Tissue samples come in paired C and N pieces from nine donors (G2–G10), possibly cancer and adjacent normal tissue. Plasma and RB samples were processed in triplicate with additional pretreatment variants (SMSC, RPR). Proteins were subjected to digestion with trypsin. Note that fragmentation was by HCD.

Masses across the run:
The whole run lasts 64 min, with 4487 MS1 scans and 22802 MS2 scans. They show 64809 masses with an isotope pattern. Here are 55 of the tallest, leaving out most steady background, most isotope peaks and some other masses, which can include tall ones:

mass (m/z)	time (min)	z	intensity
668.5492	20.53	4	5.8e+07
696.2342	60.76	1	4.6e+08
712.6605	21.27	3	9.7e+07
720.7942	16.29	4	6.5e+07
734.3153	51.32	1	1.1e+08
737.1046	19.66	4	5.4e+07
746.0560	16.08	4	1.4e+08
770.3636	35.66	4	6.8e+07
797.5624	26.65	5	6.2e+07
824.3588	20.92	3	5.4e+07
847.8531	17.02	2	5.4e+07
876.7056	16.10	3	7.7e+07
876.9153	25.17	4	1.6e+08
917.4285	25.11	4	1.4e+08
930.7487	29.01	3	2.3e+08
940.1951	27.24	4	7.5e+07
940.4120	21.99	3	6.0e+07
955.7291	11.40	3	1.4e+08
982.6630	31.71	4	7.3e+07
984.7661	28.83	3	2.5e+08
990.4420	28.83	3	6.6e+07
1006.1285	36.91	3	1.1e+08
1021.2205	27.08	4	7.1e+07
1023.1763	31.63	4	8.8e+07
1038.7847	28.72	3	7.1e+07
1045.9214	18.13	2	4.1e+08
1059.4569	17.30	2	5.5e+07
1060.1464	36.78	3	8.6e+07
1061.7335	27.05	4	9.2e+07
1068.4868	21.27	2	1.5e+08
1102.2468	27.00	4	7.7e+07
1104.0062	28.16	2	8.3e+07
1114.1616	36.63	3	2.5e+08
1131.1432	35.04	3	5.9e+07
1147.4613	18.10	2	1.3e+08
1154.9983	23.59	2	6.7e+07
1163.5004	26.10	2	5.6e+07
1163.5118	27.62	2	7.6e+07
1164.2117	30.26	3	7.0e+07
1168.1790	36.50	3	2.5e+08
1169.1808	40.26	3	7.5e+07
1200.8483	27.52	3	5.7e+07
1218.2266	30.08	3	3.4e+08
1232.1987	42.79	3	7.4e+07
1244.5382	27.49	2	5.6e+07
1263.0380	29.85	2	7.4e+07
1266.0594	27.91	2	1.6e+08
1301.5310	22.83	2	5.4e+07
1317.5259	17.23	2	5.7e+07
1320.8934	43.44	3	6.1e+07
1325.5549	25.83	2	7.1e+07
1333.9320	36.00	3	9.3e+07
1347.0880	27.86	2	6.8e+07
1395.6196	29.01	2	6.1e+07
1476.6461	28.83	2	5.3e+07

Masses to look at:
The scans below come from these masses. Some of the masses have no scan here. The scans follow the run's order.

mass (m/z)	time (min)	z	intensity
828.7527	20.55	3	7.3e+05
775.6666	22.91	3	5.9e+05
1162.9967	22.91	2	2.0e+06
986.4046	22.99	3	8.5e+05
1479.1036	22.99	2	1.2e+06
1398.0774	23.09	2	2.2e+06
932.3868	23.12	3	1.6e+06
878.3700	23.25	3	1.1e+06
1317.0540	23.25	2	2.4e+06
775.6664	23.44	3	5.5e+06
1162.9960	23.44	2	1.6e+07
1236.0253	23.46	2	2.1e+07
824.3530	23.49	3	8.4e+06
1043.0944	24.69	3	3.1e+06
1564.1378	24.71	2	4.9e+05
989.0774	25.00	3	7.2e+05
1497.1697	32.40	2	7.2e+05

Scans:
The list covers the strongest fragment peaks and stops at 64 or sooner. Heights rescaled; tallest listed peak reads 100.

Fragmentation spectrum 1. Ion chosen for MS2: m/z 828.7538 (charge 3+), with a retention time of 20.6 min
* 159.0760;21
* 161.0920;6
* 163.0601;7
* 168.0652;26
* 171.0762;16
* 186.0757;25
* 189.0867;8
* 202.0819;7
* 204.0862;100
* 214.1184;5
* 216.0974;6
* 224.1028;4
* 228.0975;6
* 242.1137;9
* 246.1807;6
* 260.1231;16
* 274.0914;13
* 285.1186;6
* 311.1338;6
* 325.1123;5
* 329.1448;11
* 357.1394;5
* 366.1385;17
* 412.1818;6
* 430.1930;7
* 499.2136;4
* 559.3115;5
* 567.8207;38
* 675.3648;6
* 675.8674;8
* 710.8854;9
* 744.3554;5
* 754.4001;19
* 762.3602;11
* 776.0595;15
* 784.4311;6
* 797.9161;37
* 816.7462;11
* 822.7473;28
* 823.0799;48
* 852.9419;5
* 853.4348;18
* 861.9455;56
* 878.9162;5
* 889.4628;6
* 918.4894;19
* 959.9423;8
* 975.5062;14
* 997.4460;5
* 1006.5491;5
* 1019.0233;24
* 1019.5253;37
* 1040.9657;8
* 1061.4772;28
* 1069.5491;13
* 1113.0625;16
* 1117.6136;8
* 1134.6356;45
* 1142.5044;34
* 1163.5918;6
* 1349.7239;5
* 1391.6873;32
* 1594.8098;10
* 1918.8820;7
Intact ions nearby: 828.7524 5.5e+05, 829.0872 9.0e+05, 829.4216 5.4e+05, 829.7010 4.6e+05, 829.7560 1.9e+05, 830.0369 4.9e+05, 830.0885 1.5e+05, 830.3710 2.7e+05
Interpretation: SATSTSNIQSSASQPPRPQQGQVK
Confidence: 99%
Identified fragments: 159.08 [b2] | 161.09 [int(TS-CO)] | 171.08 [int(TS-H2O)] | 189.09 [int(TS)] | 202.08 [int(SN)] | 216.10 [int(QS)] | 242.11 [b3-H2O] | 246.18 [y2] | 260.12 [b3] | 329.14 [b4-H2O] | 430.19 [b5-H2O] | 567.82 [y10++] | 675.36 [y12++] | 675.87 [y12++ isotope] | 710.89 [y13++] | 744.36 [b8-H2O] | 754.40 [y14++] | 762.36 [b8] | 776.06 [y22+++] | 784.43 [y7] | 797.92 [y15++] | 822.75 [p-H2O+++] | 823.08 [p-NH3+++] | 852.94 [y16-H2O++] | 853.43 [y16-NH3++] | 861.95 [y16++] | 918.49 [y17++] | 975.51 [y18++] | 1019.02 [y19++] | 1019.53 [y19++ isotope] | 1069.55 [y20++] | 1113.06 [y21++] | 1117.61 [y10-NH3] | 1134.64 [y10] | 1163.59 [y22++] | 1349.72 [y12]

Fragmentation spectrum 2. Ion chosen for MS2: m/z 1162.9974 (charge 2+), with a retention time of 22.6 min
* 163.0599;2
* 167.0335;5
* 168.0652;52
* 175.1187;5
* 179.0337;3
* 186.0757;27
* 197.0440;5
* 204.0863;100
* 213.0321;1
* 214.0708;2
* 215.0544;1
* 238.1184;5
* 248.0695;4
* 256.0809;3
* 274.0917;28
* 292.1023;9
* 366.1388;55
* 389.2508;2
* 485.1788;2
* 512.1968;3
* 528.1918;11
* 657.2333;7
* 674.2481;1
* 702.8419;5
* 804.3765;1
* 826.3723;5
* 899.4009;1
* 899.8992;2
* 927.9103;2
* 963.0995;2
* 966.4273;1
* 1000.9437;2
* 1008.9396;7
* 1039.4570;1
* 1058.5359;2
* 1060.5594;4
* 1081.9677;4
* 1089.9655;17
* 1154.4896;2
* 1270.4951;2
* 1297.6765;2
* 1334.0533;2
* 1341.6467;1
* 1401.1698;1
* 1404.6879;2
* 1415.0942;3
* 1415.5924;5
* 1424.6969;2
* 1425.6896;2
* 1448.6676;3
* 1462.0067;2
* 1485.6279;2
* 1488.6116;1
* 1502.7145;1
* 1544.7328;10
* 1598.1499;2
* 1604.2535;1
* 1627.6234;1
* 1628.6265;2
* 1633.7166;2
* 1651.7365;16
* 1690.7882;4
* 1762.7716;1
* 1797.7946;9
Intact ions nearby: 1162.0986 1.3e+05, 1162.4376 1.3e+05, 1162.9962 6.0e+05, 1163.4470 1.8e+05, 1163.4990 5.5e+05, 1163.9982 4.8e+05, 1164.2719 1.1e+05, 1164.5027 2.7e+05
Interpretation: SC(cam)PAC(cam)PGSNITIR carrying about 892 Da of N-glycan of unsettled composition
Confidence: 90%
Identified fragments: 168.07 [oxonium HexNAc-2H2O] | 175.12 [y1] | 186.08 [oxonium HexNAc-H2O] | 204.09 [oxonium HexNAc] | 248.07 [b2] | 366.14 [oxonium HexHexNAc] | 389.25 [y3] | 528.19 [oxonium Hex2HexNAc] | 1000.94 [Y3++] | 1081.97 [Y4++]

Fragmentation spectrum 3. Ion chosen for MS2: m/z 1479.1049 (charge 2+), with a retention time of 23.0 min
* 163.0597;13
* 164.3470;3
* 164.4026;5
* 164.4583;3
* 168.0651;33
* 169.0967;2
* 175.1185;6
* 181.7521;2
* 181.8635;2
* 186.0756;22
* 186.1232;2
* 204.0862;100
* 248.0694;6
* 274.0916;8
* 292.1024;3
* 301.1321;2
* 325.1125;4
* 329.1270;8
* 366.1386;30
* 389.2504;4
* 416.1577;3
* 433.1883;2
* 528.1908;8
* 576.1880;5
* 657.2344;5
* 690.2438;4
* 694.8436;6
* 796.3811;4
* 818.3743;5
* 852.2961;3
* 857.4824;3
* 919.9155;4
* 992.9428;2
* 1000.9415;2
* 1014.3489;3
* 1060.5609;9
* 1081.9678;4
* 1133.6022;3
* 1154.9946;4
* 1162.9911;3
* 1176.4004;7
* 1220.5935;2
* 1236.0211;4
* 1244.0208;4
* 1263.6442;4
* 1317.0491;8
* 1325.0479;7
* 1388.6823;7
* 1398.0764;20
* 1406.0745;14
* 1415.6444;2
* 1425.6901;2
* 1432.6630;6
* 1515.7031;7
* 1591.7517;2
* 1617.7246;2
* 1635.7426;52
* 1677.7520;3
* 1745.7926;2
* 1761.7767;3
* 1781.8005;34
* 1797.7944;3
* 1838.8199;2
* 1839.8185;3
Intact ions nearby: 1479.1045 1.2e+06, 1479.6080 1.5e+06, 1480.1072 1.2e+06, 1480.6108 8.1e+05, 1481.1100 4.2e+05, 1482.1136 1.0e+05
Interpretation: SC(cam)PAC(cam)PGSNITIR, glycosylated (about 1525 Da of glycan, composition uncertain)
Confidence: 90%
Identified fragments: 168.07 [oxonium HexNAc-2H2O] | 169.10 [int(PA)] | 175.12 [y1] | 186.08 [oxonium HexNAc-H2O] | 204.09 [oxonium HexNAc] | 248.07 [b2] | 329.13 [int(C(cam)PA)] | 366.14 [oxonium HexHexNAc] | 389.25 [y3] | 416.16 [b4] | 528.19 [oxonium Hex2HexNAc] | 576.19 [b5] | 818.37 [Y1++] | 857.48 [y8] | 919.92 [Y2++] | 992.94 [Y2+Fuc++] | 1000.94 [Y3++] | 1081.97 [Y4++] | 1162.99 [Y5++] | 1432.66 [Y0] | 1635.74 [Y1] | 1781.80 [Y1+Fuc] | 1838.82 [Y2] | 1839.82 [Y2 isotope]

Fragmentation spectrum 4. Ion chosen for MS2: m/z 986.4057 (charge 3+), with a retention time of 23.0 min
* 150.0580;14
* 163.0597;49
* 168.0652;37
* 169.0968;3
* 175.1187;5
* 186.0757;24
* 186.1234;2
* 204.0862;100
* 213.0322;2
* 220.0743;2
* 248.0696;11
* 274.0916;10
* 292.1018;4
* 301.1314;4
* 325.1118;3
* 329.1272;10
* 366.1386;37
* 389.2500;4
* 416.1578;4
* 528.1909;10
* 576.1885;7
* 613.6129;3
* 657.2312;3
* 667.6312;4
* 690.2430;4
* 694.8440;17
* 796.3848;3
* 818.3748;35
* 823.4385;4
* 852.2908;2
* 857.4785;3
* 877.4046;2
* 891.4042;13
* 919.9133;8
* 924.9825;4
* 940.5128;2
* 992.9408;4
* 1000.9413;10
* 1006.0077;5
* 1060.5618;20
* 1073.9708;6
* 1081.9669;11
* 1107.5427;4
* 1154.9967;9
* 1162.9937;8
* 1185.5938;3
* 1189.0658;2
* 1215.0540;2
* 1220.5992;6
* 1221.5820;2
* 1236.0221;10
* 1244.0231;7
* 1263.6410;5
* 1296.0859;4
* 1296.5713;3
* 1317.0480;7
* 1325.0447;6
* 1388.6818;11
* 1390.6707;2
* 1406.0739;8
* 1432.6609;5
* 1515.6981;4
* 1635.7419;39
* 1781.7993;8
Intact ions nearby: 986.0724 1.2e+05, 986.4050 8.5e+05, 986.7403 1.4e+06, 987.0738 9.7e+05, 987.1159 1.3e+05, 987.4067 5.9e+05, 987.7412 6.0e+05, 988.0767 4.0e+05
Interpretation: SC(cam)PAC(cam)PGSNITIR plus an N-glycan near 1525 Da; its composition is open
Confidence: 90%
Identified fragments: 168.07 [oxonium HexNAc-2H2O] | 169.10 [int(PA)] | 175.12 [y1] | 186.08 [oxonium HexNAc-H2O] | 186.12 [y3-H2O++] | 204.09 [oxonium HexNAc] | 220.07 [a2] | 248.07 [b2] | 329.13 [int(C(cam)PA)] | 366.14 [oxonium HexHexNAc] | 389.25 [y3] | 416.16 [b4] | 528.19 [oxonium Hex2HexNAc] | 576.19 [b5] | 613.61 [Y2+++] | 667.63 [Y3+++] | 818.37 [Y1++] | 857.48 [y8] | 891.40 [Y1+Fuc++] | 919.91 [Y2++] | 992.94 [Y2+Fuc++] | 1000.94 [Y3++] | 1081.97 [Y4++] | 1162.99 [Y5++] | 1185.59 [y11] | 1432.66 [Y0] | 1635.74 [Y1] | 1781.80 [Y1+Fuc]

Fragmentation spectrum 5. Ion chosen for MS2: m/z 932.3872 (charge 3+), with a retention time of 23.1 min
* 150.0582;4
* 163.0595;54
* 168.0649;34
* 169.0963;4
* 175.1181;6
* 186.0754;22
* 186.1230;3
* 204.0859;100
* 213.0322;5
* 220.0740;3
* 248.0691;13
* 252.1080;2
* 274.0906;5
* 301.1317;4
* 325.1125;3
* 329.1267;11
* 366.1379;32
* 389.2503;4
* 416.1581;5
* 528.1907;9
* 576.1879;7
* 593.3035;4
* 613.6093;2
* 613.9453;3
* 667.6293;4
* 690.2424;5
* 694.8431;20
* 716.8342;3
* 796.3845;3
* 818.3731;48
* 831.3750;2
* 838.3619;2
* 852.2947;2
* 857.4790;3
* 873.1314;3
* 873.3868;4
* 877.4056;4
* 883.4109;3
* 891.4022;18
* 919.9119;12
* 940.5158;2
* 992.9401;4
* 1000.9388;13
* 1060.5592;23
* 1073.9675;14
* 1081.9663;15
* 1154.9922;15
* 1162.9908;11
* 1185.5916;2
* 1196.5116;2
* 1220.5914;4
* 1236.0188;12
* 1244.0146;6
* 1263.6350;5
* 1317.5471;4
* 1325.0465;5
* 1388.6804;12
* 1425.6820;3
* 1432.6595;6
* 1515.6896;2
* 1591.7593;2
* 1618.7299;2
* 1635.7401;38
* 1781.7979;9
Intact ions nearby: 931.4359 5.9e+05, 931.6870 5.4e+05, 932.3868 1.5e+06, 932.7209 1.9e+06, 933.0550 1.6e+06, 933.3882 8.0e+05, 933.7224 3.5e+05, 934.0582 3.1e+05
Interpretation: SC(cam)PAC(cam)PGSNITIR plus an N-glycan near 1362 Da; its composition is open
Confidence: 90%
Identified fragments: 168.06 [oxonium HexNAc-2H2O] | 169.10 [int(PA)] | 175.12 [y1] | 186.08 [oxonium HexNAc-H2O] | 186.12 [y3-H2O++] | 204.09 [oxonium HexNAc] | 220.07 [a2] | 248.07 [b2] | 329.13 [int(C(cam)PA)] | 366.14 [oxonium HexHexNAc] | 389.25 [y3] | 416.16 [b4] | 528.19 [oxonium Hex2HexNAc] | 576.19 [b5] | 593.30 [y11++] | 613.61 [Y2+++] | 613.95 [Y2+++ isotope] | 667.63 [Y3+++] | 716.83 [Y0++] | 818.37 [Y1++] | 857.48 [y8] | 891.40 [Y1+Fuc++] | 919.91 [Y2++] | 992.94 [Y2+Fuc++] | 1000.94 [Y3++] | 1081.97 [Y4++] | 1162.99 [Y5++] | 1185.59 [y11] | 1432.66 [Y0] | 1635.74 [Y1] | 1781.80 [Y1+Fuc]

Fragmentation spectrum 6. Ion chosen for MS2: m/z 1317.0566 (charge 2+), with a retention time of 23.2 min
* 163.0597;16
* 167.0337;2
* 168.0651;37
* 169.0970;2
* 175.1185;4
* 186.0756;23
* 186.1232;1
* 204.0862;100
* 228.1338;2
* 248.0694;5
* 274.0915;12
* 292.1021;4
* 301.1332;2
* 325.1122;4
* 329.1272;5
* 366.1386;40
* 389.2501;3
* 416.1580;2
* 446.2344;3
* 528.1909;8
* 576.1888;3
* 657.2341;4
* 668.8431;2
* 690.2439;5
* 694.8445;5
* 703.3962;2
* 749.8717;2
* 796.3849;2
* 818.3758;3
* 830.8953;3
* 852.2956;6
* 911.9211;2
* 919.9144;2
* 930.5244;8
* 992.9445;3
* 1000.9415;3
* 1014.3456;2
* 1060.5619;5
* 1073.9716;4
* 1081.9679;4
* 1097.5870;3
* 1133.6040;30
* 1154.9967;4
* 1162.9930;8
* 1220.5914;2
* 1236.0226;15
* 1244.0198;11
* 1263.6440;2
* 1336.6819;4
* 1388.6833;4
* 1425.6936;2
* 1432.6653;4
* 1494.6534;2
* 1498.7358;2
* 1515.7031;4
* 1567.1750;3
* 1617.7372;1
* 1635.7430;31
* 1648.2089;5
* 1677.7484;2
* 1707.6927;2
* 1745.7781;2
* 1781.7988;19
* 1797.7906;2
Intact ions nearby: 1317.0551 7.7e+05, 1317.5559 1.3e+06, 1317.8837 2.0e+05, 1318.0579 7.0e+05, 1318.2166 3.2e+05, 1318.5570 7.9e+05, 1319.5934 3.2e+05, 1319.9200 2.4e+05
Interpretation: SC(cam)PAC(cam)PGSNITIR with an N-glycan of about 1200 Da, composition not settled
Confidence: 90%
Identified fragments: 168.07 [oxonium HexNAc-2H2O] | 169.10 [int(PA)] | 175.12 [y1] | 186.08 [oxonium HexNAc-H2O] | 204.09 [oxonium HexNAc] | 228.13 [int(NI)] | 248.07 [b2] | 329.13 [int(C(cam)PA)] | 366.14 [oxonium HexHexNAc] | 389.25 [y3] | 416.16 [b4] | 528.19 [oxonium Hex2HexNAc] | 576.19 [b5] | 818.38 [Y1++] | 919.91 [Y2++] | 992.94 [Y2+Fuc++] | 1000.94 [Y3++] | 1081.97 [Y4++] | 1162.99 [Y5++] | 1432.67 [Y0] | 1635.74 [Y1] | 1781.80 [Y1+Fuc]

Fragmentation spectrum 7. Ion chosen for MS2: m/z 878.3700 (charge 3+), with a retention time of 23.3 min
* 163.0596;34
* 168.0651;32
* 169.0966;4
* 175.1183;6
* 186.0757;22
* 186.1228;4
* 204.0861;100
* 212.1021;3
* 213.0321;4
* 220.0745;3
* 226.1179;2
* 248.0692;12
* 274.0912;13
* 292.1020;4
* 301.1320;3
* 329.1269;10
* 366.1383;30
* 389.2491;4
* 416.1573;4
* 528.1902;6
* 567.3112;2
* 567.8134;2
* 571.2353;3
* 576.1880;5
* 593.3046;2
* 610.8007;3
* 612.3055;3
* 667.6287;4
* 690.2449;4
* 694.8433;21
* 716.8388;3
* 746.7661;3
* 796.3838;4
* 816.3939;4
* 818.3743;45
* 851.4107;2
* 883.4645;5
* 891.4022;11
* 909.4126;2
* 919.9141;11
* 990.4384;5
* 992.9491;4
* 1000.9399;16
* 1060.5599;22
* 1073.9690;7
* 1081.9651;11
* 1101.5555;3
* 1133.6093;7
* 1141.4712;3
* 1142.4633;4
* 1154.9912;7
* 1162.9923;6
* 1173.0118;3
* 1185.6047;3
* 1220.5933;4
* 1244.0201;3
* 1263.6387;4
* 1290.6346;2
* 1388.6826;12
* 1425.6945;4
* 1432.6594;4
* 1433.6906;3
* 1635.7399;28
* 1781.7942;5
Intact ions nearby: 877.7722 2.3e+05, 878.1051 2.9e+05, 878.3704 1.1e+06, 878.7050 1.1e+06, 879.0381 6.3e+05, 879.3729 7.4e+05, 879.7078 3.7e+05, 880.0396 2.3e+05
Interpretation: SC(cam)PAC(cam)PGSNITIR, glycosylated (about 1200 Da of glycan, composition uncertain)
Confidence: 90%
Identified fragments: 168.07 [oxonium HexNAc-2H2O] | 169.10 [int(PA)] | 175.12 [y1] | 186.08 [oxonium HexNAc-H2O] | 186.12 [y3-H2O++] | 204.09 [oxonium HexNAc] | 220.07 [a2] | 248.07 [b2] | 329.13 [int(C(cam)PA)] | 366.14 [oxonium HexHexNAc] | 389.25 [y3] | 416.16 [b4] | 528.19 [oxonium Hex2HexNAc] | 576.19 [b5] | 593.30 [y11++] | 667.63 [Y3+++] | 716.84 [Y0++] | 818.37 [Y1++] | 891.40 [Y1+Fuc++] | 919.91 [Y2++] | 992.95 [Y2+Fuc++] | 1000.94 [Y3++] | 1081.97 [Y4++] | 1162.99 [Y5++] | 1185.60 [y11] | 1432.66 [Y0] | 1635.74 [Y1] | 1781.79 [Y1+Fuc]

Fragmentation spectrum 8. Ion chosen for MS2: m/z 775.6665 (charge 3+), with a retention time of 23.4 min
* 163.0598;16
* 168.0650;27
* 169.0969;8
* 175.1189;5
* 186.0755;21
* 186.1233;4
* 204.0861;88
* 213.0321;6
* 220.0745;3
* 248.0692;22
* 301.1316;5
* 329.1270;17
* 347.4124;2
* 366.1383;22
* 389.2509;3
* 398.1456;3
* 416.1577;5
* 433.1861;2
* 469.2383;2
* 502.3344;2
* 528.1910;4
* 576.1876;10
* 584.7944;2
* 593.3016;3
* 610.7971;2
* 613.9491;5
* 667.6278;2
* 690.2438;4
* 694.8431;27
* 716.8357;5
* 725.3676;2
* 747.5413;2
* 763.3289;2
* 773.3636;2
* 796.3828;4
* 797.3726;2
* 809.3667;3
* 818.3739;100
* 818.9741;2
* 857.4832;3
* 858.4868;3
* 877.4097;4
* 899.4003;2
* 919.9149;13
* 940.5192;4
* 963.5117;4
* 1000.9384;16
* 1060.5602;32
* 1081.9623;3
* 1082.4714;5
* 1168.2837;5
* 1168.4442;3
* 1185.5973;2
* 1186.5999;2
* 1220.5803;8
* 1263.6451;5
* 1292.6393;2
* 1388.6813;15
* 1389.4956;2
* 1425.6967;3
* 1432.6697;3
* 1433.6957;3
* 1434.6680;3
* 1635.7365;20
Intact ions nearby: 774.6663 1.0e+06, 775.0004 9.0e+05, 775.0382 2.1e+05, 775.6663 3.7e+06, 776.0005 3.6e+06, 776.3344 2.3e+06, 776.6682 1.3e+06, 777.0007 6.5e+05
Interpretation: SC(cam)PAC(cam)PGSN(HexNAc2Hex3)ITIR
Confidence: 90%
Identified fragments: 168.07 [oxonium HexNAc-2H2O] | 169.10 [int(PA)] | 175.12 [y1] | 186.08 [oxonium HexNAc-H2O] | 186.12 [y3-H2O++] | 204.09 [oxonium HexNAc] | 220.07 [a2] | 248.07 [b2] | 329.13 [int(C(cam)PA)] | 366.14 [oxonium HexHexNAc] | 389.25 [y3] | 398.15 [b4-H2O] | 416.16 [b4] | 469.24 [int(PGSNI)] | 502.33 [y4] | 528.19 [oxonium Hex2HexNAc] | 576.19 [b5] | 584.79 [y11-NH3++] | 593.30 [y11++] | 667.63 [Y3+++] | 716.84 [Y0++] | 818.37 [Y1++] | 857.48 [y8] | 919.91 [Y2++] | 1000.94 [Y3++] | 1081.96 [Y4++] | 1082.47 [Y4++ isotope] | 1185.60 [y11] | 1186.60 [y11 isotope] | 1432.67 [Y0] | 1635.74 [Y1]

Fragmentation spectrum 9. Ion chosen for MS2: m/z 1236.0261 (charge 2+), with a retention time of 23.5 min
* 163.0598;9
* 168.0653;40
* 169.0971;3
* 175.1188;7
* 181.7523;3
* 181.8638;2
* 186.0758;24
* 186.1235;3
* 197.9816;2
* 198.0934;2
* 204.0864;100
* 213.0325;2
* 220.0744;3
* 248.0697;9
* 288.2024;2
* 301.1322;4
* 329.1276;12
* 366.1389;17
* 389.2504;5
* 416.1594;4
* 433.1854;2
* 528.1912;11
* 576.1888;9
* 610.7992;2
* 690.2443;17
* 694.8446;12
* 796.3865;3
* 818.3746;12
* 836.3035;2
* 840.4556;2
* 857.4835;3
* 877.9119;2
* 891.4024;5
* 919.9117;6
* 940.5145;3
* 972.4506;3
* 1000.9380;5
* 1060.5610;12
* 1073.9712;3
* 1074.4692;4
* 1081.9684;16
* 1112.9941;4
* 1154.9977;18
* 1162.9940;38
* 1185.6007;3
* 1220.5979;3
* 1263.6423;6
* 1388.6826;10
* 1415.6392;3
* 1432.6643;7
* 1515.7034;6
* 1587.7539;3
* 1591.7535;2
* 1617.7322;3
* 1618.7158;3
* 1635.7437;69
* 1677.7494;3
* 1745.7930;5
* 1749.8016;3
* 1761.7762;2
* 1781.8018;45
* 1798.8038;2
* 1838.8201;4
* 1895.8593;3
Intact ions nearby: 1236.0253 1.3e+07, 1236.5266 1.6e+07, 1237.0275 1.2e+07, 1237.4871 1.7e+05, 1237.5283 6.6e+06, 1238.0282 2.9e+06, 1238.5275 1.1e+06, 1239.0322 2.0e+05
Interpretation: SC(cam)PAC(cam)PGSN(HexNAc2Hex3Fuc1)ITIR
Confidence: 90%
Identified fragments: 168.07 [oxonium HexNAc-2H2O] | 169.10 [int(PA)] | 175.12 [y1] | 186.08 [oxonium HexNAc-H2O] | 204.09 [oxonium HexNAc] | 220.07 [a2] | 248.07 [b2] | 288.20 [y2] | 329.13 [int(C(cam)PA)] | 366.14 [oxonium HexHexNAc] | 389.25 [y3] | 416.16 [b4] | 528.19 [oxonium Hex2HexNAc] | 576.19 [b5] | 818.37 [Y1++] | 840.46 [y8-NH3] | 857.48 [y8] | 891.40 [Y1+Fuc++] | 919.91 [Y2++] | 1000.94 [Y3++] | 1081.97 [Y4++] | 1162.99 [Y5++] | 1185.60 [y11] | 1432.66 [Y0] | 1635.74 [Y1] | 1781.80 [Y1+Fuc] | 1838.82 [Y2]

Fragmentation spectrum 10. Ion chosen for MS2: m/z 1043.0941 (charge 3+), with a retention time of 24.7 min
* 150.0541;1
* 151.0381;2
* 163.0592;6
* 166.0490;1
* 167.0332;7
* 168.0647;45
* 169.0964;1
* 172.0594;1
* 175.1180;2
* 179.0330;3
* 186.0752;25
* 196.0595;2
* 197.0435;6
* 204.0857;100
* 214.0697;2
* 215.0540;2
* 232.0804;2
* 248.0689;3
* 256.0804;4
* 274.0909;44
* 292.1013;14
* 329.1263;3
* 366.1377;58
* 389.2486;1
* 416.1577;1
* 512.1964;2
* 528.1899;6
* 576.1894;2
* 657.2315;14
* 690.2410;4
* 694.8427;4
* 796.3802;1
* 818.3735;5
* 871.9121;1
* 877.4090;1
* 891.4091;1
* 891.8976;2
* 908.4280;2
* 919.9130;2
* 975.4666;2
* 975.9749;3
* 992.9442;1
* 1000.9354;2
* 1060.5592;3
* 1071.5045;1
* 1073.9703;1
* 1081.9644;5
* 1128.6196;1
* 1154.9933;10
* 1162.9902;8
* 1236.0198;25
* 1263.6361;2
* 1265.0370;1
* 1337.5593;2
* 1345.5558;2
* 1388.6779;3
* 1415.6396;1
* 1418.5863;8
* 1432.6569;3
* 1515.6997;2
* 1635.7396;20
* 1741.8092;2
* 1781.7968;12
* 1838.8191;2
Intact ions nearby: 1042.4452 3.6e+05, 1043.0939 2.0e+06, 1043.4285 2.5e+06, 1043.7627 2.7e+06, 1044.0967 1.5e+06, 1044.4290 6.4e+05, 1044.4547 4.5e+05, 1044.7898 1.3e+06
Interpretation: SC(cam)PAC(cam)PGSN(HexNAc3Hex4Fuc1NeuAc1)ITIR
Confidence: 90%
Identified fragments: 168.06 [oxonium HexNAc-2H2O] | 169.10 [int(PA)] | 175.12 [y1] | 186.08 [oxonium HexNAc-H2O] | 204.09 [oxonium HexNAc] | 248.07 [b2] | 274.09 [oxonium NeuAc-H2O] | 292.10 [oxonium NeuAc] | 329.13 [int(C(cam)PA)] | 366.14 [oxonium HexHexNAc] | 389.25 [y3] | 416.16 [b4] | 512.20 [oxonium HexHexNAcFuc] | 528.19 [oxonium Hex2HexNAc] | 576.19 [b5] | 657.23 [oxonium HexHexNAcNeuAc] | 818.37 [Y1++] | 891.41 [Y1+Fuc++] | 919.91 [Y2++] | 992.94 [Y2+Fuc++] | 1000.94 [Y3++] | 1081.96 [Y4++] | 1162.99 [Y5++] | 1432.66 [Y0] | 1635.74 [Y1] | 1781.80 [Y1+Fuc] | 1838.82 [Y2]

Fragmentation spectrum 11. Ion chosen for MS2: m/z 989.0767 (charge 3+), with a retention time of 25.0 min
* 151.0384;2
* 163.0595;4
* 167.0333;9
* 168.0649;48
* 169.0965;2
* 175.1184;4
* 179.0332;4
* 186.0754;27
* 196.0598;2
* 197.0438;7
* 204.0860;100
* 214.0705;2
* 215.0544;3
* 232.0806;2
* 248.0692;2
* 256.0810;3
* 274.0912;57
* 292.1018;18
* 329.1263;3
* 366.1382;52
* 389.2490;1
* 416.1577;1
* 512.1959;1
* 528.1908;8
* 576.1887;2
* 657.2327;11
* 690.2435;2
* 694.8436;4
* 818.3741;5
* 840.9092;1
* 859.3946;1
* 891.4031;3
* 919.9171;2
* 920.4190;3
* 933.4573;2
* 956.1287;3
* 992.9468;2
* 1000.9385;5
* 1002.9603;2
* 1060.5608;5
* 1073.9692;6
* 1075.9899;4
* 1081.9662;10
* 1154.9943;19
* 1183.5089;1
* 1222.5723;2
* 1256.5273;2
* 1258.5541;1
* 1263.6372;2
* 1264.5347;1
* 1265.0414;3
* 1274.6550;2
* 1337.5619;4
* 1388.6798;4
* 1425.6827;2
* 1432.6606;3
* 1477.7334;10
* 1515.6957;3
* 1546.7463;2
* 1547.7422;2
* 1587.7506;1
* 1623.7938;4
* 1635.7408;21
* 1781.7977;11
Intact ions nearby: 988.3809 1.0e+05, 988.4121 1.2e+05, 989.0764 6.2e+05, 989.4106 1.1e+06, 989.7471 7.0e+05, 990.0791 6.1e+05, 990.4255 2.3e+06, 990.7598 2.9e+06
Interpretation: SC(cam)PAC(cam)PGSN(HexNAc3Hex3Fuc1NeuAc1)ITIR
Confidence: 90%
Identified fragments: 168.06 [oxonium HexNAc-2H2O] | 169.10 [int(PA)] | 175.12 [y1] | 186.08 [oxonium HexNAc-H2O] | 204.09 [oxonium HexNAc] | 248.07 [b2] | 274.09 [oxonium NeuAc-H2O] | 292.10 [oxonium NeuAc] | 329.13 [int(C(cam)PA)] | 366.14 [oxonium HexHexNAc] | 389.25 [y3] | 416.16 [b4] | 512.20 [oxonium HexHexNAcFuc] | 528.19 [oxonium Hex2HexNAc] | 576.19 [b5] | 657.23 [oxonium HexHexNAcNeuAc] | 818.37 [Y1++] | 891.40 [Y1+Fuc++] | 919.92 [Y2++] | 920.42 [Y2++ isotope] | 992.95 [Y2+Fuc++] | 1000.94 [Y3++] | 1081.97 [Y4++] | 1258.55 [b12] | 1432.66 [Y0] | 1635.74 [Y1] | 1781.80 [Y1+Fuc]

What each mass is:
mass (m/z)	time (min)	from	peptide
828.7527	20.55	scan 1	SATSTSNIQSSASQPPRPQQGQVK
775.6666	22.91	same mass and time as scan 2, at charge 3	SC(cam)PAC(cam)PGSNITIR carrying about 892 Da of N-glycan of unsettled composition
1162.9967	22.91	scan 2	SC(cam)PAC(cam)PGSNITIR plus an N-glycan near 892 Da; its composition is open
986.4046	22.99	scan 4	SC(cam)PAC(cam)PGSNITIR plus an N-glycan near 1525 Da; its composition is open
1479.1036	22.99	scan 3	SC(cam)PAC(cam)PGSNITIR carrying about 1525 Da of N-glycan of unsettled composition
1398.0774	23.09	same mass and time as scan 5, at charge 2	SC(cam)PAC(cam)PGSNITIR carrying about 1362 Da of N-glycan of unsettled composition
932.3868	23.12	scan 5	SC(cam)PAC(cam)PGSNITIR with an N-glycan of about 1362 Da, composition not settled
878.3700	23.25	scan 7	SC(cam)PAC(cam)PGSNITIR with an N-glycan of about 1200 Da, composition not settled
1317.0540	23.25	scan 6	SC(cam)PAC(cam)PGSNITIR with an N-glycan of about 1200 Da, composition not settled
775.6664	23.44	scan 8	SC(cam)PAC(cam)PGSN(HexNAc2Hex3)ITIR
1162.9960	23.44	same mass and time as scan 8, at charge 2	SC(cam)PAC(cam)PGSN(HexNAc2Hex3)ITIR
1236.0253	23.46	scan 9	SC(cam)PAC(cam)PGSN(HexNAc2Hex3Fuc1)ITIR
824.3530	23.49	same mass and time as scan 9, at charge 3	SC(cam)PAC(cam)PGSN(HexNAc2Hex3Fuc1)ITIR
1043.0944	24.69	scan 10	SC(cam)PAC(cam)PGSN(HexNAc3Hex4Fuc1NeuAc1)ITIR
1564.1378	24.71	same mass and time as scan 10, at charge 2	SC(cam)PAC(cam)PGSN(HexNAc3Hex4Fuc1NeuAc1)ITIR
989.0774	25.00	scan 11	SC(cam)PAC(cam)PGSN(HexNAc3Hex3Fuc1NeuAc1)ITIR
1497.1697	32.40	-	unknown